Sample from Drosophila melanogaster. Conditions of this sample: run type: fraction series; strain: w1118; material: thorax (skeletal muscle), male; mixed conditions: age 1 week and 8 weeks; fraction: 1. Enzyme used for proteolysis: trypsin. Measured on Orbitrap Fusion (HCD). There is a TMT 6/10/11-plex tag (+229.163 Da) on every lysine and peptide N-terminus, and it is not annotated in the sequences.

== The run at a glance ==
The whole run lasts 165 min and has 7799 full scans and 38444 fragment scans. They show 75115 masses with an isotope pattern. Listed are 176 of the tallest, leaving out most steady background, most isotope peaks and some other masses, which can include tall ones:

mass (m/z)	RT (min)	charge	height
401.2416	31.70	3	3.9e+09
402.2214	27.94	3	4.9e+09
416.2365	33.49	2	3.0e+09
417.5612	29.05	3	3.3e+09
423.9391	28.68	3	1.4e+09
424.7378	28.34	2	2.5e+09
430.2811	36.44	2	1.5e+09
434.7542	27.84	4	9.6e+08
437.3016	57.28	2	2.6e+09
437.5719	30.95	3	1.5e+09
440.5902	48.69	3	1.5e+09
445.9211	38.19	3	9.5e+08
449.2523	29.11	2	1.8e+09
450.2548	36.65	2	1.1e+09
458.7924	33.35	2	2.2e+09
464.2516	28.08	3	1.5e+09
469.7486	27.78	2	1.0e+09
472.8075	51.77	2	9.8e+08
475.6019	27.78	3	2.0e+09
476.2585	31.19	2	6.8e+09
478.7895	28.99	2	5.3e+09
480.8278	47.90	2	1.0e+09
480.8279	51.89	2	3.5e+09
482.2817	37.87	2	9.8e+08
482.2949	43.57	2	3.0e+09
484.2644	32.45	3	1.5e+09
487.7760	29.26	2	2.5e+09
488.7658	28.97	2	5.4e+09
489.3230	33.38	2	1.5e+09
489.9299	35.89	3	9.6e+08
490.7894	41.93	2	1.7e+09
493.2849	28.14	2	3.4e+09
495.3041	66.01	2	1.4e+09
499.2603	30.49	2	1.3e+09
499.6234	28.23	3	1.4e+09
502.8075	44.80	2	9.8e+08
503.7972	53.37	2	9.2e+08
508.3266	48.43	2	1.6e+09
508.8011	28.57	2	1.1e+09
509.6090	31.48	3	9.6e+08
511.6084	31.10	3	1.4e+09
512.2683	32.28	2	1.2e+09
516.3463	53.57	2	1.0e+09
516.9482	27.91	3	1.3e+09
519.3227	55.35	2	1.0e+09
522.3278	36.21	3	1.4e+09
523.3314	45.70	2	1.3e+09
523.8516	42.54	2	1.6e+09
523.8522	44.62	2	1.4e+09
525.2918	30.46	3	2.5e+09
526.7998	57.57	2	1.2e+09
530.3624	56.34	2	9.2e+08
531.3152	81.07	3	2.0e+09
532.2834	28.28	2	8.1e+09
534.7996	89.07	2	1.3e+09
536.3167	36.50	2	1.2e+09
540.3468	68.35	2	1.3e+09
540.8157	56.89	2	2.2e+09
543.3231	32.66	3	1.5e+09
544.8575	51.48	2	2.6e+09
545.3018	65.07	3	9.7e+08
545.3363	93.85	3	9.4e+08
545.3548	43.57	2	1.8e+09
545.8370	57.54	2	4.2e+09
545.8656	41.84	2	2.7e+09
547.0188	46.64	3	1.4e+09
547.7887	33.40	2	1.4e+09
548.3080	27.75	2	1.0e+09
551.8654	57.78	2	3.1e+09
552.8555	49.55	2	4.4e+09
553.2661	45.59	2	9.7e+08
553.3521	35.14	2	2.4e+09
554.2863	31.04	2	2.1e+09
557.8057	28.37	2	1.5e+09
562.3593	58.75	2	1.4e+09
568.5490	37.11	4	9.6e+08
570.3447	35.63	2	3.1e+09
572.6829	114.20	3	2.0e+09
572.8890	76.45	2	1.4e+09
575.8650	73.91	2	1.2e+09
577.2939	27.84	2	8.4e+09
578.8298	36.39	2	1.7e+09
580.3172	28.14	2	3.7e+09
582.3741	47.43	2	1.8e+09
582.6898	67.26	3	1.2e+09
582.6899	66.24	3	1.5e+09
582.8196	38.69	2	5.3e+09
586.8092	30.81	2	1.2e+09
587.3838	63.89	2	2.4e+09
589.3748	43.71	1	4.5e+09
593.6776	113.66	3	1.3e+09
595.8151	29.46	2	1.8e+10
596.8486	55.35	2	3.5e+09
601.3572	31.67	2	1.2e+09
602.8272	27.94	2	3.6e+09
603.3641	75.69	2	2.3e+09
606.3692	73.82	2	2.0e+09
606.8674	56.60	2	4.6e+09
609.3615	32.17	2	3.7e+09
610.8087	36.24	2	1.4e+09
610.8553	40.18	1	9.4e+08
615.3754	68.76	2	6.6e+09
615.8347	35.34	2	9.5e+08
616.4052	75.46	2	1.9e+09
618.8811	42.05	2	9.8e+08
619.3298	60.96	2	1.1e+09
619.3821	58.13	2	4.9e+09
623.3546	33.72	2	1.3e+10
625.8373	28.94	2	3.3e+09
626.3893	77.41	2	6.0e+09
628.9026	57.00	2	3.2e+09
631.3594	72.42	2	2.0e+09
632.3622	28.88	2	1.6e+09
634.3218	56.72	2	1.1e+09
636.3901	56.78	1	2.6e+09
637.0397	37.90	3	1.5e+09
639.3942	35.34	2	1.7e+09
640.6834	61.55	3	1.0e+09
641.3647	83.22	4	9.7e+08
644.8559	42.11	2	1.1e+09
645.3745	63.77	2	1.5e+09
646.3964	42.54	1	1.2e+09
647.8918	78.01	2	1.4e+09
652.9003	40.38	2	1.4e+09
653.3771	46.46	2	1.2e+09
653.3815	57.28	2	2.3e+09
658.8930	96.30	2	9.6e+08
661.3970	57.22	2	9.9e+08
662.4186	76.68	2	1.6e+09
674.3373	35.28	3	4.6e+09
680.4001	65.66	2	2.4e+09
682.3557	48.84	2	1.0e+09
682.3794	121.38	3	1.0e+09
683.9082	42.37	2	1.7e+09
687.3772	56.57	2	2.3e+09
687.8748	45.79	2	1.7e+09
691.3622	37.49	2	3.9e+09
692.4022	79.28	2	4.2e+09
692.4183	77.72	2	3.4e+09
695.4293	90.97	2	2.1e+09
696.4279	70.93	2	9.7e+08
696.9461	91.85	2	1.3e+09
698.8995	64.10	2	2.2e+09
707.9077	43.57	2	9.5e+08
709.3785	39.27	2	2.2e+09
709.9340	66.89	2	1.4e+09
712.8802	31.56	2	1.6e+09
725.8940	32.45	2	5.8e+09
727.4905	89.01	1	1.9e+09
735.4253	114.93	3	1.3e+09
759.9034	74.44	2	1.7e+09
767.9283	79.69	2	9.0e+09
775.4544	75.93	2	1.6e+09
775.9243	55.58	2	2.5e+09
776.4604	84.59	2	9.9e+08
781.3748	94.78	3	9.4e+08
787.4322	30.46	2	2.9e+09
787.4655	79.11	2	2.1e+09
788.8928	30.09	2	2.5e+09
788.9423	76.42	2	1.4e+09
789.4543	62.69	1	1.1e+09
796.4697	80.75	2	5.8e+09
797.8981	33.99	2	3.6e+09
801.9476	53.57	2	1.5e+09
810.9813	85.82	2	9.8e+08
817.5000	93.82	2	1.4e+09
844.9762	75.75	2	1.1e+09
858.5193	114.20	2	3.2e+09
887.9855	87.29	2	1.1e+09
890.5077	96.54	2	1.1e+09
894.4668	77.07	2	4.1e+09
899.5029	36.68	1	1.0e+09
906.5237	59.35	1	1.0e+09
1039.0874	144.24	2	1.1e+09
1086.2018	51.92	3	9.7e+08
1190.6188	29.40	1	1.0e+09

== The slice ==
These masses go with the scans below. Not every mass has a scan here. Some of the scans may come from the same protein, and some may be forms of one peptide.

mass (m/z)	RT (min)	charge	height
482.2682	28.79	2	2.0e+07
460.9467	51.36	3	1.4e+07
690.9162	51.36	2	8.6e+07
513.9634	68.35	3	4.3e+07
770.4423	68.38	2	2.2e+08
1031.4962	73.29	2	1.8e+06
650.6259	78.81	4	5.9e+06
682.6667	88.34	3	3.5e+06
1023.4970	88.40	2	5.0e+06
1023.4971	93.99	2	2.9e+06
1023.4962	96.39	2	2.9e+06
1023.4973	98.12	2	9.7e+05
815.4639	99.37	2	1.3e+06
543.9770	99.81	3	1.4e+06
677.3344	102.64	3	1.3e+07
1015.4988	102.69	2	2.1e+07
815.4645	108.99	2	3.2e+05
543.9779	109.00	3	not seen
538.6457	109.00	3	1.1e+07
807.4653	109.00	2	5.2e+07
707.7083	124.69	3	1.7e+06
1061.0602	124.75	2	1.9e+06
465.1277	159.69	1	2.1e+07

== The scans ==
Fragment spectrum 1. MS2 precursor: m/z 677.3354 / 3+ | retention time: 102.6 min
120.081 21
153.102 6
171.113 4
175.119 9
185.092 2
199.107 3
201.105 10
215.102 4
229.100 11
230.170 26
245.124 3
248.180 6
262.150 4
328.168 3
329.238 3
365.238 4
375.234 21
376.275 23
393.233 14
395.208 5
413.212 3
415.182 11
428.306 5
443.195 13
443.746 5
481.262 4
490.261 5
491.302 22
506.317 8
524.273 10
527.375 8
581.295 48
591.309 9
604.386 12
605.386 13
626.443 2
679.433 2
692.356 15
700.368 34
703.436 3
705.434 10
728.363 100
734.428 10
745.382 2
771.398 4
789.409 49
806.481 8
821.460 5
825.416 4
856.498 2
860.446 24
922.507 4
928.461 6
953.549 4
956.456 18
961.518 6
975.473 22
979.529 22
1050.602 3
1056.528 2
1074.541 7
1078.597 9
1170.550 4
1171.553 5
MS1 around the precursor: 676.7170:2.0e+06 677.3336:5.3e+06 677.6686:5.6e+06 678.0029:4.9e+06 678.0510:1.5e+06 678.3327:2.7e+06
Labelled peaks:
m/z 120.081: immonium F
m/z 171.113: internal PT-CO
m/z 175.119: y1
m/z 199.107: internal PT
m/z 201.105: internal PM-CO
m/z 215.102: internal VD
m/z 229.100: internal PM
m/z 230.170: whole tag
m/z 245.124: y2-NH3
m/z 262.150: y2
m/z 328.168: internal PMV
m/z 365.238: a1
m/z 375.234: y3
m/z 393.233: b1
m/z 395.208: y7++
m/z 415.182: internal PTTD
m/z 443.195: internal PMVD
m/z 490.261: y4
m/z 524.273: b2
m/z 581.295: b3
m/z 591.309: y5
m/z 692.356: y6
m/z 700.368: a4
m/z 728.363: b4
m/z 771.398: y7-H2O
m/z 789.409: y7
m/z 825.416: b5
m/z 860.446: y8
m/z 928.461: a6
m/z 956.456: b6
m/z 975.473: y9
m/z 1056.528: y10-H2O
m/z 1074.541: y10
m/z 1170.550: b8
m/z 1171.553: b8 isotope
Peptide: YMGFPMVDAPTTDISR
Estimated probability: 99%

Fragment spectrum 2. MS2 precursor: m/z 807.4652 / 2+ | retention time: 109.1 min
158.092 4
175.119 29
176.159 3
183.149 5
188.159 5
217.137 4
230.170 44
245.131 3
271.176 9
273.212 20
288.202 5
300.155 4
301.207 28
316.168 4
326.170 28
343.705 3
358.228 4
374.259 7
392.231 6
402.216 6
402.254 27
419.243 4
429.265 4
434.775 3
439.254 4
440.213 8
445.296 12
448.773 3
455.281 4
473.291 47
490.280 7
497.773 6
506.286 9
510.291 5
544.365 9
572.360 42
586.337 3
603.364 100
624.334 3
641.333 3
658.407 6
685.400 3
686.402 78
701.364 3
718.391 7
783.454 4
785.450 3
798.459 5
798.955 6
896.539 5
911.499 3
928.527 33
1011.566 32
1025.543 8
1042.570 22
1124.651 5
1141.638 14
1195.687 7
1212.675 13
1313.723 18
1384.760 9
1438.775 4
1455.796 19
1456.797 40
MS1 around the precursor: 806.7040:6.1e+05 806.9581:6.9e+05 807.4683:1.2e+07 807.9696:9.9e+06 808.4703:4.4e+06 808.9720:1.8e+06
Labelled peaks:
m/z 158.092: y1-NH3
m/z 175.119: y1
m/z 217.137: internal ML-CO
m/z 230.170: whole tag
m/z 245.131: internal ML
m/z 271.176: y2-NH3
m/z 273.212: a1
m/z 288.202: y2
m/z 300.155: internal DLA
m/z 301.207: b1
m/z 316.168: internal LAM
m/z 326.170: internal PID
m/z 374.259: a2
m/z 402.216: y3-NH3
m/z 402.254: b2
m/z 419.243: y3
m/z 439.254: internal PIDL
m/z 440.213: internal NPID
m/z 445.296: a3
m/z 455.281: b3-H2O
m/z 473.291: b3
m/z 490.280: y4
m/z 510.291: internal PIDLA
m/z 544.365: a4
m/z 572.360: b4
m/z 586.337: y5-NH3
m/z 603.364: y5
m/z 641.333: internal PIDLAM
m/z 658.407: a5
m/z 686.402: b5
m/z 701.364: y6-NH3
m/z 718.391: y6
m/z 783.454: b6
m/z 798.459: precursor-H2O++
m/z 798.955: precursor-NH3++
m/z 896.539: b7
m/z 911.499: y8-NH3
m/z 928.527: y8
m/z 1011.566: b8
m/z 1025.543: y9-NH3
m/z 1042.570: y9
m/z 1124.651: b9
m/z 1141.638: y10
m/z 1195.687: b10
m/z 1212.675: y11
m/z 1313.723: y12
Peptide: ATAVNPIDLAMLR
Estimated probability: 99%

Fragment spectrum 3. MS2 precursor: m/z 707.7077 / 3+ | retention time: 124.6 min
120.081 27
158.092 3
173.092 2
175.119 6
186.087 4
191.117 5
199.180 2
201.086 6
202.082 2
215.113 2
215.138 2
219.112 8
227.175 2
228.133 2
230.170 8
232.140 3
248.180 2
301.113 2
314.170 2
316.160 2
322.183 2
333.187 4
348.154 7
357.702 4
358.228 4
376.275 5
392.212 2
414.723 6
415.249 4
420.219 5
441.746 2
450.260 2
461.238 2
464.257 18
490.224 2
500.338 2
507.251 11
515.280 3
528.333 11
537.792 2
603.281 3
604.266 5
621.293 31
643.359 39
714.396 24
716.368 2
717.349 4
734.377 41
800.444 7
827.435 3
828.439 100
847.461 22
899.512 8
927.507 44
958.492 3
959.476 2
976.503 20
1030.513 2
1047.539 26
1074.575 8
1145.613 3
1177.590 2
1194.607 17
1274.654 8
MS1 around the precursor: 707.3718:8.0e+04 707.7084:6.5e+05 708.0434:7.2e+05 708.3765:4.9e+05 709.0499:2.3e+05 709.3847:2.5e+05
Labelled peaks:
m/z 120.081: immonium F
m/z 158.092: y1-NH3
m/z 173.092: internal AE-CO
m/z 175.119: y1
m/z 186.087: internal AN
m/z 191.117: internal FA-CO
m/z 199.180: internal II-CO
m/z 201.086: internal AE
m/z 202.082: internal NS
m/z 215.113: y2-NH3
m/z 219.112: internal FA
m/z 227.175: internal II
m/z 228.133: internal IN
m/z 230.170: whole tag
m/z 232.140: y2
m/z 301.113: internal DAN
m/z 314.170: internal AEI
m/z 316.160: y3-NH3
m/z 333.187: y3
m/z 348.154: internal FAE
m/z 358.228: b1
m/z 415.249: b2
m/z 420.219: y4
m/z 461.238: internal FAEI
m/z 490.224: y5-NH3
m/z 500.338: a3
m/z 507.251: y5
m/z 528.333: b3
m/z 603.281: y6-H2O
m/z 604.266: y6-NH3
m/z 621.293: y6
m/z 643.359: b4
m/z 714.396: b5
m/z 716.368: y7-H2O
m/z 717.349: y7-NH3
m/z 734.377: y7
m/z 800.444: a6
m/z 828.439: b6
m/z 847.461: y8
m/z 899.512: a7
m/z 927.507: b7
m/z 958.492: y9-H2O
m/z 959.476: y9-NH3
m/z 976.503: y9
m/z 1030.513: y10-NH3
m/z 1047.539: y10
m/z 1074.575: b8
m/z 1145.613: b9
m/z 1177.590: y11-NH3
m/z 1194.607: y11
m/z 1274.654: b10
Peptide: QGLDANVFAEIINSSTGR
Estimated probability: 99%

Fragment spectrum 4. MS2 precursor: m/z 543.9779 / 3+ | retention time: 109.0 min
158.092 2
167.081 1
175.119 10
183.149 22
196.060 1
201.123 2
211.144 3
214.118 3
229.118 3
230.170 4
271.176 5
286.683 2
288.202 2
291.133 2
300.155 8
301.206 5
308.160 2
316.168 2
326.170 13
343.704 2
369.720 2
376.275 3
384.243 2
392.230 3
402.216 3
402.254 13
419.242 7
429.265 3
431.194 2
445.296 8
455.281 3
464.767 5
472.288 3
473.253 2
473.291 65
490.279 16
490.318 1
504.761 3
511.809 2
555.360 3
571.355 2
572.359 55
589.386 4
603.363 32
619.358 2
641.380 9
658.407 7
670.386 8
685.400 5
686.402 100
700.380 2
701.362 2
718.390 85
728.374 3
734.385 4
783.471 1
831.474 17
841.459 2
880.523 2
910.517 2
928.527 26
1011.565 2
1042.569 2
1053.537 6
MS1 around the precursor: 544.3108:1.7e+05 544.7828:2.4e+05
Compared with scan 2, this peptide measures about 16.00 Da heavier. Shared peaks include that scan's b4, b5, y1, y2, y3, y4, y5 and y6.
Labelled peaks:
m/z 158.092: y1-NH3
m/z 175.119: y1
m/z 201.123: internal ID-CO
m/z 214.118: internal VN
m/z 229.118: internal ID
m/z 230.170: whole tag
m/z 271.176: y2-NH3
m/z 288.202: y2
m/z 300.155: internal DLA
m/z 301.206: b1
m/z 316.168: internal LAM
m/z 384.243: b2-H2O
m/z 402.216: y3-NH3
m/z 402.254: b2
m/z 419.242: y3
m/z 431.194: internal DLAM
m/z 445.296: a3
m/z 455.281: b3-H2O
m/z 473.253: y4-NH3
m/z 473.291: b3
m/z 490.279: y4
m/z 572.359: b4
m/z 603.363: y5
m/z 658.407: a5
m/z 686.402: b5
m/z 700.380: y6-H2O
m/z 701.362: y6-NH3
m/z 718.390: y6
m/z 831.474: y7
Peptide: ATAVNP(ox)IDLAMLR
Estimated probability: 99%

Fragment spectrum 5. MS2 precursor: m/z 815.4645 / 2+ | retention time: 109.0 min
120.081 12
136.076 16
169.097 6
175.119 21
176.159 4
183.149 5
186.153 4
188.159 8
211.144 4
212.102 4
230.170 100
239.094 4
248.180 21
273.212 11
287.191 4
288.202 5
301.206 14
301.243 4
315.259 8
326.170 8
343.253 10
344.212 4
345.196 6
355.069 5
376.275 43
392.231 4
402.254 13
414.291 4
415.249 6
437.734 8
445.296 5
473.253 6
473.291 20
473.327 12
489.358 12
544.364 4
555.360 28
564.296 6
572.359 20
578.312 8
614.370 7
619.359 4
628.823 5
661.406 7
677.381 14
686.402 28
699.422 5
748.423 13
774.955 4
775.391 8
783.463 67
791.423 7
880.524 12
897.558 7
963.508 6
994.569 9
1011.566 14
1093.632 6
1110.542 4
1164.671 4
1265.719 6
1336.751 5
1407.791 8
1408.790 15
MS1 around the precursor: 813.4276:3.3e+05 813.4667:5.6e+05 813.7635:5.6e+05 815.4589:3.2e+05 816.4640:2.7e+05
Same neutral mass as scan 4, at another charge and at about the same time. A modification may sit on another residue here, which would move the fragments between the two sites. Recurring here: that scan's b1, b2, b3, b4, b5, y1 and y2.
Labelled peaks:
m/z 175.119: y1
m/z 230.170: whole tag
m/z 273.212: a1
m/z 288.202: y2
m/z 301.206: b1
m/z 326.170: internal PID
m/z 402.254: b2
m/z 445.296: a3
m/z 473.291: b3
m/z 544.364: a4
m/z 555.360: y5-CH4SO
m/z 572.359: b4
m/z 619.359: y5
m/z 686.402: b5
m/z 783.463: precursor-CH4SO++
m/z 880.524: y8-CH4SO
m/z 994.569: y9-CH4SO
m/z 1011.566: b8
m/z 1093.632: y10-CH4SO
m/z 1164.671: y11-CH4SO
m/z 1265.719: y12-CH4SO
Peptide: ATAVNPIDLAM(ox)LR
Estimated probability: 99%

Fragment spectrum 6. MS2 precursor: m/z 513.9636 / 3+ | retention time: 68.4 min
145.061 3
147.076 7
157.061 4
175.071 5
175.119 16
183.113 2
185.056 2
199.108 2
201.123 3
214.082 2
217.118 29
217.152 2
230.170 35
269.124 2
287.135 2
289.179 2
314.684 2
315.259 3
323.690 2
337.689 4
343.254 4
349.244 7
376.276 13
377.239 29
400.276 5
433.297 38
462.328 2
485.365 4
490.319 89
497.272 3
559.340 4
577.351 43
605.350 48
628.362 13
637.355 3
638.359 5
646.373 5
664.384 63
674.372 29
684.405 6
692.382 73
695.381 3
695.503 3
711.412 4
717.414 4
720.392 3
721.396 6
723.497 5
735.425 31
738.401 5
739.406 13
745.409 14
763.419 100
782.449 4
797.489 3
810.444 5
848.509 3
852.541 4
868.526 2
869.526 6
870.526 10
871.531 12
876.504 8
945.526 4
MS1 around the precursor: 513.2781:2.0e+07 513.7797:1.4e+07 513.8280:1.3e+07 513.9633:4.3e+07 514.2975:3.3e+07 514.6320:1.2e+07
Labelled peaks:
m/z 145.061: internal SG
m/z 147.076: internal SS-CO
m/z 157.061: internal SS-H2O
m/z 175.071: internal SS
m/z 183.113: internal IS-H2O
m/z 201.123: internal IS
m/z 217.152: y2++
m/z 230.170: whole tag
m/z 289.179: y4++
m/z 323.690: y5-H2O++
m/z 349.244: a1
m/z 376.276: y1
m/z 377.239: b1
m/z 433.297: y2
m/z 462.328: a2
m/z 490.319: b2
m/z 559.340: y4-H2O
m/z 577.351: y4
m/z 605.350: b3
m/z 646.373: y5-H2O
m/z 664.384: y5
m/z 674.372: b4-H2O
m/z 692.382: b4
m/z 735.425: a5
m/z 745.409: b5-H2O
m/z 763.419: b5
m/z 848.509: y7
m/z 876.504: b6
m/z 945.526: b7-H2O
Peptide: FIDSAISSGGK
Estimated probability: 99%

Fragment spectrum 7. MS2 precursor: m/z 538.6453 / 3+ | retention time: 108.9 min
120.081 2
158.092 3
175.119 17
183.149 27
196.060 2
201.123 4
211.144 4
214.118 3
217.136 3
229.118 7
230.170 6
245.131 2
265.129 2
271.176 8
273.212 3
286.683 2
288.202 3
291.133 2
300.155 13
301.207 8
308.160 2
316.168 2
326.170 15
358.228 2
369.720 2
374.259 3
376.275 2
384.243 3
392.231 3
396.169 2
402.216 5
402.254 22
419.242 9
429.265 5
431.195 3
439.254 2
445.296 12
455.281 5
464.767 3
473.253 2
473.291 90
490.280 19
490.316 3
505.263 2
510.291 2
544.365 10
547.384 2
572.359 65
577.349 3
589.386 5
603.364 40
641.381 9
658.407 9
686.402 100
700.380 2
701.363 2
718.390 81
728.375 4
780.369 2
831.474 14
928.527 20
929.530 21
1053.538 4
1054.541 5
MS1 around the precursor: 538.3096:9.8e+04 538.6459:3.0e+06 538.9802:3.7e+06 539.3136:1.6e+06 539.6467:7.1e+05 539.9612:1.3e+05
Same neutral mass as scan 2, in a different charge state and at about the same time. The peaks in common include that scan's b5, y1, y2, y3, y4, y5, y6 and y8.
Labelled peaks:
m/z 158.092: y1-NH3
m/z 175.119: y1
m/z 183.149: internal PI-CO
m/z 201.123: internal ID-CO
m/z 211.144: internal PI
m/z 214.118: internal VN
m/z 217.136: internal ML-CO
m/z 229.118: internal ID
m/z 230.170: whole tag
m/z 245.131: internal ML
m/z 271.176: y2-NH3
m/z 273.212: a1
m/z 288.202: y2
m/z 300.155: internal DLA
m/z 301.207: b1
m/z 316.168: internal LAM
m/z 326.170: internal PID
m/z 374.259: a2
m/z 384.243: b2-H2O
m/z 402.216: y3-NH3
m/z 402.254: b2
m/z 419.242: y3
m/z 431.195: internal DLAM
m/z 439.254: internal PIDL
m/z 445.296: a3
m/z 455.281: b3-H2O
m/z 464.767: y8++
m/z 473.253: y4-NH3
m/z 473.291: b3
m/z 490.280: y4
m/z 510.291: internal PIDLA
m/z 544.365: a4
m/z 572.359: b4
m/z 603.364: y5
m/z 658.407: a5
m/z 686.402: b5
m/z 700.380: y6-H2O
m/z 701.363: y6-NH3
m/z 718.390: y6
m/z 831.474: y7
m/z 928.527: y8
m/z 929.530: y8 isotope
Peptide: ATAVNPIDLAMLR
Estimated probability: 99%

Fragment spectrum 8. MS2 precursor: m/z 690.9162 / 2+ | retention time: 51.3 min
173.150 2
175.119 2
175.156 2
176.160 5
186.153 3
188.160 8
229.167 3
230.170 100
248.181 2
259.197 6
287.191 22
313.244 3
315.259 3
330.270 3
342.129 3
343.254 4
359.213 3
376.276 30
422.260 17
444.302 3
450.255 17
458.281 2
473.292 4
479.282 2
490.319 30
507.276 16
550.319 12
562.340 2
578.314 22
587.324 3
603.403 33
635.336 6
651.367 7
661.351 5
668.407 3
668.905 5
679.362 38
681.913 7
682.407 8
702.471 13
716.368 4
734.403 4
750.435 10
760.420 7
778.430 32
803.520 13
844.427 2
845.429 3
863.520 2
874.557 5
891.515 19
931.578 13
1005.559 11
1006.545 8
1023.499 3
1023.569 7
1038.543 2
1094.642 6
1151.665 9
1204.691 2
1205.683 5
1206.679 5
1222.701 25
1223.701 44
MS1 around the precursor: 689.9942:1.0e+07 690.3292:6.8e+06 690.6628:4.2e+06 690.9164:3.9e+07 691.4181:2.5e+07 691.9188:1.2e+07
Labelled peaks:
m/z 230.170: whole tag
m/z 259.197: a1
m/z 287.191: b1
m/z 376.276: y1
m/z 422.260: a2
m/z 450.255: b2
m/z 473.292: y2-NH3
m/z 479.282: a3
m/z 490.319: y2
m/z 507.276: b3
m/z 550.319: a4
m/z 578.314: b4
m/z 603.403: y3
m/z 651.367: a5
m/z 661.351: b5-H2O
m/z 679.362: b5
m/z 681.913: precursor-H2O++
m/z 682.407: precursor-NH3++
m/z 702.471: y4
m/z 750.435: a6
m/z 760.420: b6-H2O
m/z 778.430: b6
m/z 803.520: y5
m/z 863.520: a7
m/z 874.557: y6
m/z 891.515: b7
m/z 931.578: y7
m/z 1005.559: b8
m/z 1094.642: y8
Peptide: GYGATVLNK
Estimated probability: 99%

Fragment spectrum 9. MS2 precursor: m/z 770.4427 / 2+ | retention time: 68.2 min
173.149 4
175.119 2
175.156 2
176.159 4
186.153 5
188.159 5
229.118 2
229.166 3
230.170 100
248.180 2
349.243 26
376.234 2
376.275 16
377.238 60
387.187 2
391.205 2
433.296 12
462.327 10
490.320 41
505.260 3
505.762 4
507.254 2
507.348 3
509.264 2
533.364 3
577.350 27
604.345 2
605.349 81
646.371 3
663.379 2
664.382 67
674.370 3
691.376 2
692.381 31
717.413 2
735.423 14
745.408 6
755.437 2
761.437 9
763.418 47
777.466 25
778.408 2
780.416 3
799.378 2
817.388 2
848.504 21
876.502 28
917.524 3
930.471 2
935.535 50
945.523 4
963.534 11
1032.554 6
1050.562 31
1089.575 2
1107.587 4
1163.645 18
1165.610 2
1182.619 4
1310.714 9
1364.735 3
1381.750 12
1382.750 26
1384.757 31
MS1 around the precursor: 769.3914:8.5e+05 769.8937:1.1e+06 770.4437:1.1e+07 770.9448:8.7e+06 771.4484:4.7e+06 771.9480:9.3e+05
The same neutral mass as scan 6, in a different charge state and at about the same time. Shared peaks include scan 6's b4, b5, b6, y1, y2, y4, y5 and y7.
Labelled peaks:
m/z 229.118: internal ID
m/z 230.170: whole tag
m/z 349.243: a1
m/z 376.275: y1
m/z 377.238: b1
m/z 387.187: internal IDSA
m/z 433.296: y2
m/z 462.327: a2
m/z 490.320: b2
m/z 577.350: y4
m/z 605.349: b3
m/z 646.371: y5-H2O
m/z 664.382: y5
m/z 674.370: b4-H2O
m/z 692.381: b4
m/z 735.423: a5
m/z 745.408: b5-H2O
m/z 761.437: precursor-H2O++
m/z 763.418: b5
m/z 777.466: y6
m/z 848.504: y7
m/z 876.502: b6
m/z 917.524: y8-H2O
m/z 935.535: y8
m/z 945.523: b7-H2O
m/z 963.534: b7
m/z 1032.554: b8-H2O
m/z 1050.562: b8
m/z 1089.575: b9-H2O
m/z 1107.587: b9
m/z 1163.645: y10
Peptide: FIDSAISSGGK
Estimated probability: 99%

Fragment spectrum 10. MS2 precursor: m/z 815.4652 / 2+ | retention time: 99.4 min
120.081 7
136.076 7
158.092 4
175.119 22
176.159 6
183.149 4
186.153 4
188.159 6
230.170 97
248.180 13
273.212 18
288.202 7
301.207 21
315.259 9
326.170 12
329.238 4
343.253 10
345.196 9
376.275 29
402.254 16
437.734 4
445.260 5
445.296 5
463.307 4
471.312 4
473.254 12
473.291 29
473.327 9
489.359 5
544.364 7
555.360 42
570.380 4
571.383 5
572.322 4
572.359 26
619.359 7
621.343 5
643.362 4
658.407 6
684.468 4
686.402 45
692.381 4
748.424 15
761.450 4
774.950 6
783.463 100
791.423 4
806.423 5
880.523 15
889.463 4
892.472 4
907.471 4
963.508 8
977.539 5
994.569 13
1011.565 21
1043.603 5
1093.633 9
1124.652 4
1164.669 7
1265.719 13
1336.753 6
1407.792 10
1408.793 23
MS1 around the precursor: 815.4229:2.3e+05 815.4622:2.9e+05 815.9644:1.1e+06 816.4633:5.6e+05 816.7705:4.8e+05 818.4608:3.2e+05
Same precursor as scan 5, but 10 min earlier. The peaks in common include scan 5's b2, b3, b4, b5, b8, y1, y2 and y5.
Labelled peaks:
m/z 158.092: y1-NH3
m/z 175.119: y1
m/z 230.170: whole tag
m/z 273.212: a1
m/z 288.202: y2
m/z 301.207: b1
m/z 326.170: internal PID
m/z 402.254: b2
m/z 445.296: a3
m/z 473.291: b3
m/z 544.364: a4
m/z 555.360: y5-CH4SO
m/z 572.359: b4
m/z 619.359: y5
m/z 658.407: a5
m/z 686.402: b5
m/z 783.463: precursor-CH4SO++
m/z 880.523: y8-CH4SO
m/z 994.569: y9-CH4SO
m/z 1011.565: b8
m/z 1093.633: y10-CH4SO
m/z 1124.652: b9
m/z 1164.669: y11-CH4SO
m/z 1265.719: y12-CH4SO
Peptide: ATAVNPIDLAM(ox)LR
Estimated probability: 99%

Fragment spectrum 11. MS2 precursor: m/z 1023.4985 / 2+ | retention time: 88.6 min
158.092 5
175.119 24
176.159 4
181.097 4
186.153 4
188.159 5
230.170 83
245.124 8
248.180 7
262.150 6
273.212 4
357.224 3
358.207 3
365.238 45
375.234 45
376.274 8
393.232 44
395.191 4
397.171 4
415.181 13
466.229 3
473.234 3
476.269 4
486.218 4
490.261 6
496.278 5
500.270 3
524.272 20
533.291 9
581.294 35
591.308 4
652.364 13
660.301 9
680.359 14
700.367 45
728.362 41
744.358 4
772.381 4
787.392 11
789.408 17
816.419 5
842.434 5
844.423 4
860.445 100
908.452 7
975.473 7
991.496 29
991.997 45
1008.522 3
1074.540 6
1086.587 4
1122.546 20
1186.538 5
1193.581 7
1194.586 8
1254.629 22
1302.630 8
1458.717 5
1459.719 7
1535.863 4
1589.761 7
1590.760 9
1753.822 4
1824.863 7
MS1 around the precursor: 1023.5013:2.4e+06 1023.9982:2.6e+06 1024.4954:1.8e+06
Against scan 1, this peptide measures about 16.00 Da heavier. Recurring here: that scan's y2, y3, y4, y5, y7, y8, y9 and y10. Shifted by that mass: scan 1's b8 to 1186.538.
Labelled peaks:
m/z 158.092: y1-NH3
m/z 175.119: y1
m/z 230.170: whole tag
m/z 245.124: y2-NH3
m/z 262.150: y2
m/z 357.224: y3-H2O
m/z 358.207: y3-NH3
m/z 365.238: a1
m/z 375.234: y3
m/z 393.232: b1
m/z 415.181: internal PTTD
m/z 473.234: y4-NH3
m/z 490.261: y4
m/z 496.278: a2
m/z 524.272: b2
m/z 581.294: b3
m/z 591.308: y5
m/z 700.367: a4
m/z 728.362: b4
m/z 772.381: y7-NH3
m/z 789.408: y7
m/z 842.434: y8-H2O
m/z 860.445: y8
m/z 908.452: b6-CH4SO
m/z 975.473: y9
m/z 991.496: precursor-CH4SO++
m/z 991.997: precursor-CH4SO++ isotope
m/z 1074.540: y10
m/z 1122.546: b8-CH4SO
m/z 1186.538: b8
m/z 1193.581: b9-CH4SO
m/z 1194.586: b9-CH4SO isotope
m/z 1254.629: y12-CH4SO
m/z 1458.717: y14-CH4SO
m/z 1459.719: y14-CH4SO isotope
m/z 1589.761: y15-CH4SO
m/z 1590.760: y15-CH4SO isotope
Peptide: YMGFPM(ox)VDAPTTDISR
Estimated probability: 99%

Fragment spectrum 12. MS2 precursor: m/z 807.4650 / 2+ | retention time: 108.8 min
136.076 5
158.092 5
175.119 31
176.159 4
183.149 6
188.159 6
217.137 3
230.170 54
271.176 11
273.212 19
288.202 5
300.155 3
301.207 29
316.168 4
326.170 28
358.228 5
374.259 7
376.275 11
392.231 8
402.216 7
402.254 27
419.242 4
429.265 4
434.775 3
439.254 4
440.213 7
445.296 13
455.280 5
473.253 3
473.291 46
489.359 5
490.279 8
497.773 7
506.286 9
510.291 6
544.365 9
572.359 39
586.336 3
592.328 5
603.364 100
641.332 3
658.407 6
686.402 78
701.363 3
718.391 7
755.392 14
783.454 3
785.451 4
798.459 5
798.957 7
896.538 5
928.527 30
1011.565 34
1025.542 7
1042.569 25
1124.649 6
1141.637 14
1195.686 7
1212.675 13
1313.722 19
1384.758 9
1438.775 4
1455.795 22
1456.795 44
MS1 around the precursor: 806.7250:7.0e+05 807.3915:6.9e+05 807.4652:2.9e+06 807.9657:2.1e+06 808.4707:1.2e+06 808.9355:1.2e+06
The same precursor as scan 2 and at about the same time. Recurring here: scan 2's y4, y5, y6, y8, y9, y10, y11 and y12.
Labelled peaks:
m/z 158.092: y1-NH3
m/z 175.119: y1
m/z 230.170: whole tag
m/z 271.176: y2-NH3
m/z 273.212: a1
m/z 288.202: y2
m/z 300.155: internal DLA
m/z 301.207: b1
m/z 316.168: internal LAM
m/z 326.170: internal PID
m/z 374.259: a2
m/z 402.216: y3-NH3
m/z 402.254: b2
m/z 419.242: y3
m/z 439.254: internal PIDL
m/z 440.213: internal NPID
m/z 445.296: a3
m/z 455.280: b3-H2O
m/z 473.253: y4-NH3
m/z 473.291: b3
m/z 490.279: y4
m/z 510.291: internal PIDLA
m/z 544.365: a4
m/z 572.359: b4
m/z 586.336: y5-NH3
m/z 603.364: y5
m/z 641.332: internal PIDLAM
m/z 658.407: a5
m/z 686.402: b5
m/z 701.363: y6-NH3
m/z 718.391: y6
m/z 783.454: b6
m/z 798.459: precursor-H2O++
m/z 798.957: precursor-NH3++
m/z 896.538: b7
m/z 928.527: y8
m/z 1011.565: b8
m/z 1025.542: y9-NH3
m/z 1042.569: y9
m/z 1124.649: b9
m/z 1141.637: y10
m/z 1195.686: b10
m/z 1212.675: y11
m/z 1313.722: y12
Peptide: ATAVNPIDLAMLR
Estimated probability: 99%

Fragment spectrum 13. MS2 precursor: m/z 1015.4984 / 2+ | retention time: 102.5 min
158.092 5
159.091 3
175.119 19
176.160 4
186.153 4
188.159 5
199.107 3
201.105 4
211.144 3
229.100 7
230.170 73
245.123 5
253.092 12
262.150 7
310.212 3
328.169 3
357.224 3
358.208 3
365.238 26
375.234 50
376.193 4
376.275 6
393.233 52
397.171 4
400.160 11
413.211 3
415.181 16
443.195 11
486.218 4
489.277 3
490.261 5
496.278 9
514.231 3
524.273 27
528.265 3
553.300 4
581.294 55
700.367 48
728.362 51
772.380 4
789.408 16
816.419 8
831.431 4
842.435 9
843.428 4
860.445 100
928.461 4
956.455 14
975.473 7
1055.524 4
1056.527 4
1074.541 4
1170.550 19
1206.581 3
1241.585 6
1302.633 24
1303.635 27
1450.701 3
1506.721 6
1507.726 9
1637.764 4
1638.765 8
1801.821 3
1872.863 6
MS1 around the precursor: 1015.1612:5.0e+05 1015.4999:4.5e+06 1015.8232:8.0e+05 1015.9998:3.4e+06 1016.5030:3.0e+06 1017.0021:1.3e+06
The same neutral mass as scan 1, in a different charge state and at about the same time. Shared peaks include scan 1's y1, y2, y3, y4, y7, y8, y9 and y10.
Labelled peaks:
m/z 158.092: y1-NH3
m/z 175.119: y1
m/z 199.107: internal PT
m/z 201.105: internal PM-CO
m/z 229.100: internal PM
m/z 230.170: whole tag
m/z 245.123: y2-NH3
m/z 262.150: y2
m/z 328.169: internal PMV
m/z 357.224: y3-H2O
m/z 358.208: y3-NH3
m/z 365.238: a1
m/z 375.234: y3
m/z 393.233: b1
m/z 415.181: internal PTTD
m/z 443.195: internal PMVD
m/z 490.261: y4
m/z 496.278: a2
m/z 514.231: internal PMVDA
m/z 524.273: b2
m/z 528.265: internal PTTDI
m/z 553.300: a3
m/z 581.294: b3
m/z 700.367: a4
m/z 728.362: b4
m/z 772.380: y7-NH3
m/z 789.408: y7
m/z 842.435: y8-H2O
m/z 860.445: y8
m/z 928.461: a6
m/z 956.455: b6
m/z 975.473: y9
m/z 1055.524: b7
m/z 1056.527: y10-H2O
m/z 1074.541: y10
m/z 1170.550: b8
m/z 1241.585: b9
m/z 1302.633: y12
m/z 1303.635: y12 isotope
m/z 1506.721: y14
m/z 1507.726: y14 isotope
m/z 1637.764: y15
Peptide: YMGFPMVDAPTTDISR
Estimated probability: 99%

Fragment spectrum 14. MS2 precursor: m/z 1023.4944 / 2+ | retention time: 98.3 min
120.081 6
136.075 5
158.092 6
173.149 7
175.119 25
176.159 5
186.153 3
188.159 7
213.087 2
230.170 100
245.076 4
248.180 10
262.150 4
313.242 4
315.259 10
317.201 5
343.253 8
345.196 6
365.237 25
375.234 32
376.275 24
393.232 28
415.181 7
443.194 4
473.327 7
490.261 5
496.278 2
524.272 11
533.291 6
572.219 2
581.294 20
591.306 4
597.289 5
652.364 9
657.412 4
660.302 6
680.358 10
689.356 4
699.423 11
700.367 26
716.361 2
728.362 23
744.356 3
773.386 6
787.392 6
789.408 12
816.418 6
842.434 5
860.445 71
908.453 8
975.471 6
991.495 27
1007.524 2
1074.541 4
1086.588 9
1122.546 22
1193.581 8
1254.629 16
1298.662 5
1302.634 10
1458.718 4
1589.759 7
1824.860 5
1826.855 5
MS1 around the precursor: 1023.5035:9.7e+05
Same precursor as scan 11, but 10 min later. Recurring here: scan 11's y2, y3, y4, y5, y7, y8, y9 and y10.
Labelled peaks:
m/z 120.081: immonium F
m/z 136.075: immonium Y
m/z 158.092: y1-NH3
m/z 175.119: y1
m/z 230.170: whole tag
m/z 262.150: y2
m/z 365.237: a1
m/z 375.234: y3
m/z 393.232: b1
m/z 415.181: internal PTTD
m/z 490.261: y4
m/z 496.278: a2
m/z 524.272: b2
m/z 581.294: b3
m/z 591.306: y5
m/z 700.367: a4
m/z 728.362: b4
m/z 789.408: y7
m/z 842.434: y8-H2O
m/z 860.445: y8
m/z 908.453: b6-CH4SO
m/z 975.471: y9
m/z 991.495: precursor-CH4SO++
m/z 1007.524: b7-CH4SO
m/z 1074.541: y10
m/z 1122.546: b8-CH4SO
m/z 1193.581: b9-CH4SO
m/z 1254.629: y12-CH4SO
m/z 1458.718: y14-CH4SO
m/z 1589.759: y15-CH4SO
Peptide: YMGFPM(ox)VDAPTTDISR
Estimated probability: 98%

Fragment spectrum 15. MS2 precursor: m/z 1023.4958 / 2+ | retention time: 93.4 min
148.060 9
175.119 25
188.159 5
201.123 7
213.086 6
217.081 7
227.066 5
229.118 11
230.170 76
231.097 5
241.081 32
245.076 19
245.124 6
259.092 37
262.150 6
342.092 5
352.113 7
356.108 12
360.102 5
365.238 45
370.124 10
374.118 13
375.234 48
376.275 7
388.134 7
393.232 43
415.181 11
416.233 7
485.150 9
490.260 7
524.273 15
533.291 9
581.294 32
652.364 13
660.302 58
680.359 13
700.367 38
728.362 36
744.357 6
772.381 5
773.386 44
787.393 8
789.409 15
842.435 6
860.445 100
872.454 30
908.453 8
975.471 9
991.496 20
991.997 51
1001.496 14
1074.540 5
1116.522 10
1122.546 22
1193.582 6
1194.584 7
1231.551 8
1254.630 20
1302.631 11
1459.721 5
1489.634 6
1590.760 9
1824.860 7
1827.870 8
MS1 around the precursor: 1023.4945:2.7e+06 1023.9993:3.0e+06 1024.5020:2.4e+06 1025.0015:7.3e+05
The same precursor as scan 14, but 5 min earlier. Shared peaks include scan 14's y1, y2, y3, y4, y7, y8, y9 and y10.
Labelled peaks:
m/z 175.119: y1
m/z 230.170: whole tag
m/z 245.124: y2-NH3
m/z 262.150: y2
m/z 365.238: a1
m/z 375.234: y3
m/z 393.232: b1
m/z 415.181: internal PTTD
m/z 490.260: y4
m/z 524.273: b2
m/z 581.294: b3
m/z 700.367: a4
m/z 728.362: b4
m/z 772.381: y7-NH3
m/z 789.409: y7
m/z 842.435: y8-H2O
m/z 860.445: y8
m/z 908.453: b6-CH4SO
m/z 975.471: y9
m/z 991.496: precursor-CH4SO++
m/z 1074.540: y10
m/z 1122.546: b8-CH4SO
m/z 1193.582: b9-CH4SO
m/z 1194.584: b9-CH4SO isotope
m/z 1254.630: y12-CH4SO
Peptide: YMGFPM(ox)VDAPTTDISR
Estimated probability: 99%

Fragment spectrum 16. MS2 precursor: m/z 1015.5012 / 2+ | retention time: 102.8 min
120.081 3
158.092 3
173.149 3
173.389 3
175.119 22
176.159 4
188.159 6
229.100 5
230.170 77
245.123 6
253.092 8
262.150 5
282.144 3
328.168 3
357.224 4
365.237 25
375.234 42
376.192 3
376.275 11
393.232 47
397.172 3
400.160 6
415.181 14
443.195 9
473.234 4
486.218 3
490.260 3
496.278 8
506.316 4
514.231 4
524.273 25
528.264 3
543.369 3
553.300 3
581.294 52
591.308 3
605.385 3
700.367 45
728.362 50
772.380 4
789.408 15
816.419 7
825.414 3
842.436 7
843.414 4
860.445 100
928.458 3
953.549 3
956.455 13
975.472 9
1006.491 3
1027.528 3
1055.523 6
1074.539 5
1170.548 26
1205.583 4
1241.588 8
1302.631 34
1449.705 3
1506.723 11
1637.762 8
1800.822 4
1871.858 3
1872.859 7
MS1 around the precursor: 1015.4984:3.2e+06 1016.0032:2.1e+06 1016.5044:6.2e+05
The same neutral mass as scan 1, in a different charge state and at about the same time. Shared peaks include scan 1's y2, y3, y4, y5, y7, y8, y9 and y10.
Labelled peaks:
m/z 120.081: immonium F
m/z 158.092: y1-NH3
m/z 175.119: y1
m/z 229.100: internal PM
m/z 230.170: whole tag
m/z 245.123: y2-NH3
m/z 262.150: y2
m/z 328.168: internal PMV
m/z 357.224: y3-H2O
m/z 365.237: a1
m/z 375.234: y3
m/z 393.232: b1
m/z 415.181: internal PTTD
m/z 443.195: internal PMVD
m/z 473.234: y4-NH3
m/z 490.260: y4
m/z 496.278: a2
m/z 514.231: internal PMVDA
m/z 524.273: b2
m/z 528.264: internal PTTDI
m/z 553.300: a3
m/z 581.294: b3
m/z 591.308: y5
m/z 700.367: a4
m/z 728.362: b4
m/z 772.380: y7-NH3
m/z 789.408: y7
m/z 825.414: b5
m/z 842.436: y8-H2O
m/z 843.414: y8-NH3
m/z 860.445: y8
m/z 928.458: a6
m/z 956.455: b6
m/z 975.472: y9
m/z 1006.491: precursor-H2O++
m/z 1027.528: a7
m/z 1055.523: b7
m/z 1074.539: y10
m/z 1170.548: b8
m/z 1205.583: y11
m/z 1241.588: b9
m/z 1302.631: y12
m/z 1449.705: y13
m/z 1506.723: y14
m/z 1637.762: y15
Peptide: YMGFPMVDAPTTDISR
Estimated probability: 99%

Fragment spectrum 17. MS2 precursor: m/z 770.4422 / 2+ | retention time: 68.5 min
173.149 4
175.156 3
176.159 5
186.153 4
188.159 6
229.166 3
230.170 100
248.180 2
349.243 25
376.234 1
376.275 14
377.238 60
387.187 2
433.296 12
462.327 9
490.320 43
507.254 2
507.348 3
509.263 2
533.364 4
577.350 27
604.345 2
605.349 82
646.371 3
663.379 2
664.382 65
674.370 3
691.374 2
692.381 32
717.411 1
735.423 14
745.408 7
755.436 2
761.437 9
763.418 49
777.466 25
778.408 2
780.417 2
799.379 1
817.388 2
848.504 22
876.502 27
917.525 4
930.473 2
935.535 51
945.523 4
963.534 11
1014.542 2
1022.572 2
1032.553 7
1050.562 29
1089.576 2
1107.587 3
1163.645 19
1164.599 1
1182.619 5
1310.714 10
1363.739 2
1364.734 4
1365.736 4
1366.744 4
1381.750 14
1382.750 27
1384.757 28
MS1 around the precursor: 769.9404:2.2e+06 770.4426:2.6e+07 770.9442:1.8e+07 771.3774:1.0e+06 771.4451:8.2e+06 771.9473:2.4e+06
The same neutral mass as scan 6, in a different charge state and at about the same time. The peaks in common include scan 6's b4, b5, b6, y1, y2, y4, y5 and y7.
Labelled peaks:
m/z 230.170: whole tag
m/z 349.243: a1
m/z 376.275: y1
m/z 377.238: b1
m/z 387.187: internal IDSA
m/z 433.296: y2
m/z 462.327: a2
m/z 490.320: b2
m/z 577.350: y4
m/z 605.349: b3
m/z 646.371: y5-H2O
m/z 664.382: y5
m/z 674.370: b4-H2O
m/z 692.381: b4
m/z 735.423: a5
m/z 745.408: b5-H2O
m/z 761.437: precursor-H2O++
m/z 763.418: b5
m/z 777.466: y6
m/z 848.504: y7
m/z 876.502: b6
m/z 917.525: y8-H2O
m/z 935.535: y8
m/z 945.523: b7-H2O
m/z 963.534: b7
m/z 1022.572: a8
m/z 1032.553: b8-H2O
m/z 1050.562: b8
m/z 1089.576: b9-H2O
m/z 1107.587: b9
m/z 1163.645: y10
m/z 1164.599: b10
Peptide: FIDSAISSGGK
Estimated probability: 99%

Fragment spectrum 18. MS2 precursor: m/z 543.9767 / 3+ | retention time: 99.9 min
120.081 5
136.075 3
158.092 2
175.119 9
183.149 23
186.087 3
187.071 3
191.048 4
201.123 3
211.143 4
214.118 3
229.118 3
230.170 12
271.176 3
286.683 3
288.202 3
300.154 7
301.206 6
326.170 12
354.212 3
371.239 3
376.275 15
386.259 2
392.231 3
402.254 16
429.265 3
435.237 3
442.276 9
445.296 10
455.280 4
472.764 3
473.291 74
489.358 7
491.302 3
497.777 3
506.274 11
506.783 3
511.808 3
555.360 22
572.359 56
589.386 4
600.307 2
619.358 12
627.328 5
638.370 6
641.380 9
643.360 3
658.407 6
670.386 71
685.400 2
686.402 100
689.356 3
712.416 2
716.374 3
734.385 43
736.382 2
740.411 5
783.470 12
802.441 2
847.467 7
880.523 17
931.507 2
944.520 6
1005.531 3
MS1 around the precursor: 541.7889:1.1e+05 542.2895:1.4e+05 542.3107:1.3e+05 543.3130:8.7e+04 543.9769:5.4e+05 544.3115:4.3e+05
The same precursor as scan 4, but 9 min earlier. A modification may sit on another residue here, which would move the fragments between the two sites. The peaks in common include that scan's b1, b2, b3, b4, b5, y1 and y2.
Labelled peaks:
m/z 158.092: y1-NH3
m/z 175.119: y1
m/z 183.149: internal PI-CO
m/z 201.123: internal ID-CO
m/z 211.143: internal PI
m/z 214.118: internal VN
m/z 229.118: internal ID
m/z 230.170: whole tag
m/z 271.176: y2-NH3
m/z 288.202: y2
m/z 300.154: internal DLA
m/z 301.206: b1
m/z 326.170: internal PID
m/z 371.239: y3-CH4SO
m/z 402.254: b2
m/z 435.237: y3
m/z 442.276: y4-CH4SO
m/z 445.296: a3
m/z 455.280: b3-H2O
m/z 472.764: y8++
m/z 473.291: b3
m/z 506.274: y4
m/z 555.360: y5-CH4SO
m/z 572.359: b4
m/z 619.358: y5
m/z 658.407: a5
m/z 670.386: y6-CH4SO
m/z 686.402: b5
m/z 716.374: y6-H2O
m/z 734.385: y6
m/z 783.470: y7-CH4SO
m/z 847.467: y7
m/z 880.523: y8-CH4SO
m/z 944.520: y8
Peptide: ATAVNPIDLAM(ox)LR
Estimated probability: 99%

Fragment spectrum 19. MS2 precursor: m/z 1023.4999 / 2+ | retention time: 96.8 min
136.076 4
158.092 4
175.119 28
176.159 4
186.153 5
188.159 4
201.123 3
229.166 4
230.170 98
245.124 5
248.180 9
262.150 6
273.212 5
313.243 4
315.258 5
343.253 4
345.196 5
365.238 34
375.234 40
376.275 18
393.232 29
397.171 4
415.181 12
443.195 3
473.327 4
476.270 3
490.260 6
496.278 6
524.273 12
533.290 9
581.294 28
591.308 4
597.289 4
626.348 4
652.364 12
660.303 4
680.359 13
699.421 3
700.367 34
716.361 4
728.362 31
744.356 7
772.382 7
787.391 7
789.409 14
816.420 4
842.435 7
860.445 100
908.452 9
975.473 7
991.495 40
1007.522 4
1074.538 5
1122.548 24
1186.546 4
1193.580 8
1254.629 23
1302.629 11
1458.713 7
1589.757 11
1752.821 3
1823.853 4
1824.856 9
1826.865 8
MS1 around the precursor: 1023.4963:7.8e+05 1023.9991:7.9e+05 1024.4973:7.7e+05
Same precursor as scan 11, but 8 min later. Recurring here: that scan's y2, y3, y4, y5, y7, y8, y9 and y10.
Labelled peaks:
m/z 136.076: immonium Y
m/z 158.092: y1-NH3
m/z 175.119: y1
m/z 201.123: internal IS
m/z 230.170: whole tag
m/z 245.124: y2-NH3
m/z 262.150: y2
m/z 365.238: a1
m/z 375.234: y3
m/z 393.232: b1
m/z 415.181: internal PTTD
m/z 490.260: y4
m/z 496.278: a2
m/z 524.273: b2
m/z 581.294: b3
m/z 591.308: y5
m/z 700.367: a4
m/z 728.362: b4
m/z 772.382: y7-NH3
m/z 789.409: y7
m/z 842.435: y8-H2O
m/z 860.445: y8
m/z 908.452: b6-CH4SO
m/z 975.473: y9
m/z 991.495: precursor-CH4SO++
m/z 1007.522: b7-CH4SO
m/z 1074.538: y10
m/z 1122.548: b8-CH4SO
m/z 1186.546: b8
m/z 1193.580: b9-CH4SO
m/z 1254.629: y12-CH4SO
m/z 1458.713: y14-CH4SO
m/z 1589.757: y15-CH4SO
Peptide: YMGFPM(ox)VDAPTTDISR
Estimated probability: 98%

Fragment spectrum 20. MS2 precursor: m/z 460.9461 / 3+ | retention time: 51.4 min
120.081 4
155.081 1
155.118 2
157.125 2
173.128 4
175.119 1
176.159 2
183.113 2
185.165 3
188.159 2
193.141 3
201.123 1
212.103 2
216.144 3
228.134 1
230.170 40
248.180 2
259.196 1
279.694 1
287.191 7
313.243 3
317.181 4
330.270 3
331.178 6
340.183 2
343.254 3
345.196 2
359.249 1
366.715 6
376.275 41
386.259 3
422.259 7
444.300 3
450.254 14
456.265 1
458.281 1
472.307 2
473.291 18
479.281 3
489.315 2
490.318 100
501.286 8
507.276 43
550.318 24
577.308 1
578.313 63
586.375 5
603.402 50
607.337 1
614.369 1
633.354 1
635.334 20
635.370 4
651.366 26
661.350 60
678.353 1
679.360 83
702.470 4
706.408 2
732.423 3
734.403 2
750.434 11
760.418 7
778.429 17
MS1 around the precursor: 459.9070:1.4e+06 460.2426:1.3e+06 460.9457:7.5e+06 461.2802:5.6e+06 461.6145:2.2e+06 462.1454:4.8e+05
The same neutral mass as scan 8, in a different charge state and at about the same time. Recurring here: scan 8's b3, b4, b5, b6, y1, y2, y3 and y4.
Labelled peaks:
m/z 173.128: internal TV-CO
m/z 183.113: internal TV-H2O
m/z 201.123: internal TV
m/z 228.134: internal LN
m/z 230.170: whole tag
m/z 259.196: a1
m/z 287.191: b1
m/z 359.249: y1-NH3
m/z 376.275: y1
m/z 422.259: a2
m/z 450.254: b2
m/z 472.307: y2-H2O
m/z 473.291: y2-NH3
m/z 479.281: a3
m/z 490.318: y2
m/z 507.276: b3
m/z 550.318: a4
m/z 578.313: b4
m/z 586.375: y3-NH3
m/z 603.402: y3
m/z 651.366: a5
m/z 661.350: b5-H2O
m/z 679.360: b5
m/z 702.470: y4
m/z 750.434: a6
m/z 760.418: b6-H2O
m/z 778.429: b6
Peptide: GYGATVLNK
Estimated probability: 99%

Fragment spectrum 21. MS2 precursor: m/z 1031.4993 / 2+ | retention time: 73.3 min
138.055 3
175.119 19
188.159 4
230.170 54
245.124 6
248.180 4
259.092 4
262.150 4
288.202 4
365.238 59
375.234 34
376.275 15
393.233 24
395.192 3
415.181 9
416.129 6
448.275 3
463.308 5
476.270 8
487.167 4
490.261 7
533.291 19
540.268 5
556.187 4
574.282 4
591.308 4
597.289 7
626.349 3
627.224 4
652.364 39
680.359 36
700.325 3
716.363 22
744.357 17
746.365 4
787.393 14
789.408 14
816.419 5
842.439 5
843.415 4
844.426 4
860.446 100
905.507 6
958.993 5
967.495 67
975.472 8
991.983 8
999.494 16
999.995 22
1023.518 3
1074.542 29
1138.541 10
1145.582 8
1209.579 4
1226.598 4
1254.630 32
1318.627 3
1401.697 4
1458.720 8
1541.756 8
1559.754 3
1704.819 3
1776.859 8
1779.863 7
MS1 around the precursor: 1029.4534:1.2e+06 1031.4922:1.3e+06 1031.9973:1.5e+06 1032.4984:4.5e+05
Compared with scan 19, this peptide measures about 16.00 Da heavier. Shared peaks include scan 19's y2, y3, y4, y5, y7, y8, y9 and y10. Shifted by that mass: scan 19's b2 to 540.268, b3 to 597.289, b4 to 744.357.
Labelled peaks:
m/z 175.119: y1
m/z 230.170: whole tag
m/z 245.124: y2-NH3
m/z 262.150: y2
m/z 365.238: a1
m/z 375.234: y3
m/z 393.233: b1
m/z 415.181: internal PTTD
m/z 476.270: b2-CH4SO
m/z 490.261: y4
m/z 533.291: b3-CH4SO
m/z 540.268: b2
m/z 574.282: y5-NH3
m/z 591.308: y5
m/z 597.289: b3
m/z 680.359: b4-CH4SO
m/z 716.363: a4
m/z 744.357: b4
m/z 789.408: y7
m/z 842.439: y8-H2O
m/z 843.415: y8-NH3
m/z 844.426: y8-NH3 isotope
m/z 860.446: y8
m/z 975.472: y9
m/z 999.494: precursor-CH4SO++
m/z 999.995: precursor-CH4SO++ isotope
m/z 1023.518: b7-CH4SO
m/z 1074.542: y10
m/z 1138.541: b8-CH4SO
m/z 1209.579: b9-CH4SO
m/z 1254.630: y12-CH4SO
m/z 1318.627: y12
m/z 1401.697: y13-CH4SO
m/z 1458.720: y14-CH4SO
Peptide: YM(ox)GFPM(ox)VDAPTTDISR
Estimated probability: 90%

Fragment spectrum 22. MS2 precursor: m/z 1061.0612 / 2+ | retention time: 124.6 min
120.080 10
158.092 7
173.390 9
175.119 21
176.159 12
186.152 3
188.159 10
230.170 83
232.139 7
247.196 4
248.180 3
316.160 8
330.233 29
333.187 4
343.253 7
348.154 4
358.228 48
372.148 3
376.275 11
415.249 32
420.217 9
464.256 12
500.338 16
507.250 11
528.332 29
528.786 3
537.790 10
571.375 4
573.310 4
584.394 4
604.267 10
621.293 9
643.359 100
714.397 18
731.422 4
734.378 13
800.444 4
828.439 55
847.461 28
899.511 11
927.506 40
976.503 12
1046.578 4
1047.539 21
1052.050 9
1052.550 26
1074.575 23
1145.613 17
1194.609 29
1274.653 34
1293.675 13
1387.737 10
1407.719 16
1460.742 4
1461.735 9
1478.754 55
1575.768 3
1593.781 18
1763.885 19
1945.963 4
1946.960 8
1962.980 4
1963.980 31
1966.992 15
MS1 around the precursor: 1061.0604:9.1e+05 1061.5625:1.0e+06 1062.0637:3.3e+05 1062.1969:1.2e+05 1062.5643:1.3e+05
The same neutral mass as scan 3, in a different charge state and at about the same time. Recurring here: that scan's y4, y5, y6, y7, y8, y9, y10 and y11.
Labelled peaks:
m/z 120.080: immonium F
m/z 158.092: y1-NH3
m/z 175.119: y1
m/z 230.170: whole tag
m/z 232.139: y2
m/z 316.160: y3-NH3
m/z 330.233: a1
m/z 333.187: y3
m/z 348.154: internal FAE
m/z 358.228: b1
m/z 415.249: b2
m/z 420.217: y4
m/z 500.338: a3
m/z 507.250: y5
m/z 528.332: b3
m/z 604.267: y6-NH3
m/z 621.293: y6
m/z 643.359: b4
m/z 714.397: b5
m/z 734.378: y7
m/z 800.444: a6
m/z 828.439: b6
m/z 847.461: y8
m/z 899.511: a7
m/z 927.506: b7
m/z 976.503: y9
m/z 1046.578: a8
m/z 1047.539: y10
m/z 1052.050: precursor-H2O++
m/z 1052.550: precursor-NH3++
m/z 1074.575: b8
m/z 1145.613: b9
m/z 1194.609: y11
m/z 1274.653: b10
m/z 1293.675: y12
m/z 1387.737: b11
m/z 1407.719: y13
m/z 1460.742: y14-H2O
m/z 1461.735: y14-NH3
m/z 1478.754: y14
m/z 1575.768: y15-H2O
m/z 1593.781: y15
m/z 1763.885: y17
Peptide: QGLDANVFAEIINSSTGR
Estimated probability: 99%

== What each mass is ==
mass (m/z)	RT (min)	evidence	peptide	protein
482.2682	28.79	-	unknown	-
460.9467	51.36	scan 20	GYGATVLNK	Rtn4ip1
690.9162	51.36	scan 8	GYGATVLNK	Rtn4ip1
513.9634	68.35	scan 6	FIDSAISSGGK	MKP-like
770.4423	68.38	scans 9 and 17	FIDSAISSGGK	MKP-like
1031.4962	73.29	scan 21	YM(ox)GFPM(ox)VDAPTTDISR	MKP-like
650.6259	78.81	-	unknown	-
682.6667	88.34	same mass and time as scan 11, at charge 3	YMGFPM(ox)VDAPTTDISR	MKP-like
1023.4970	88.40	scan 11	YMGFPM(ox)VDAPTTDISR	MKP-like
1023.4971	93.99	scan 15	YMGFPM(ox)VDAPTTDISR	MKP-like
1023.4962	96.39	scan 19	YMGFPM(ox)VDAPTTDISR	MKP-like
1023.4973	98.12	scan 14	YMGFPM(ox)VDAPTTDISR	MKP-like
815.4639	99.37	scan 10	ATAVNPIDLAM(ox)LR	Rtn4ip1
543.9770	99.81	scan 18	ATAVNPIDLAM(ox)LR	Rtn4ip1
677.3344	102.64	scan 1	YMGFPMVDAPTTDISR	MKP-like
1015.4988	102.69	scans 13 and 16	YMGFPMVDAPTTDISR	MKP-like
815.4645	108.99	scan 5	ATAVNPIDLAM(ox)LR	Rtn4ip1
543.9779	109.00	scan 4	ATAVNP(ox)IDLAMLR	Rtn4ip1
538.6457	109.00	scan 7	ATAVNPIDLAMLR	Rtn4ip1
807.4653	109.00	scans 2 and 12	ATAVNPIDLAMLR	Rtn4ip1
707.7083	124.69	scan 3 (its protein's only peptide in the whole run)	QGLDANVFAEIINSSTGR	Hibadh (rests on one peptide)
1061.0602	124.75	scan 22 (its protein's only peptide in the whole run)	QGLDANVFAEIINSSTGR	Hibadh (rests on one peptide)
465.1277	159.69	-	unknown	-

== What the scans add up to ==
- Scans 1, 6, 9, 11, 13, 14, 15, 16, 17, 19 and 21: 2 peptides of Dual specificity protein phosphatase (MKP-like, X2JEB8). These scans cover residues 136-151 and 159-169 of its 235 residues.
- Scans 2, 4, 5, 7, 8, 10, 12, 18 and 20: 2 peptides of NAD(P)H oxidoreductase RTN4IP1, mitochondrial (Rtn4ip1, Q8IPZ3). These scans cover residues 89-110 of its 413 residues.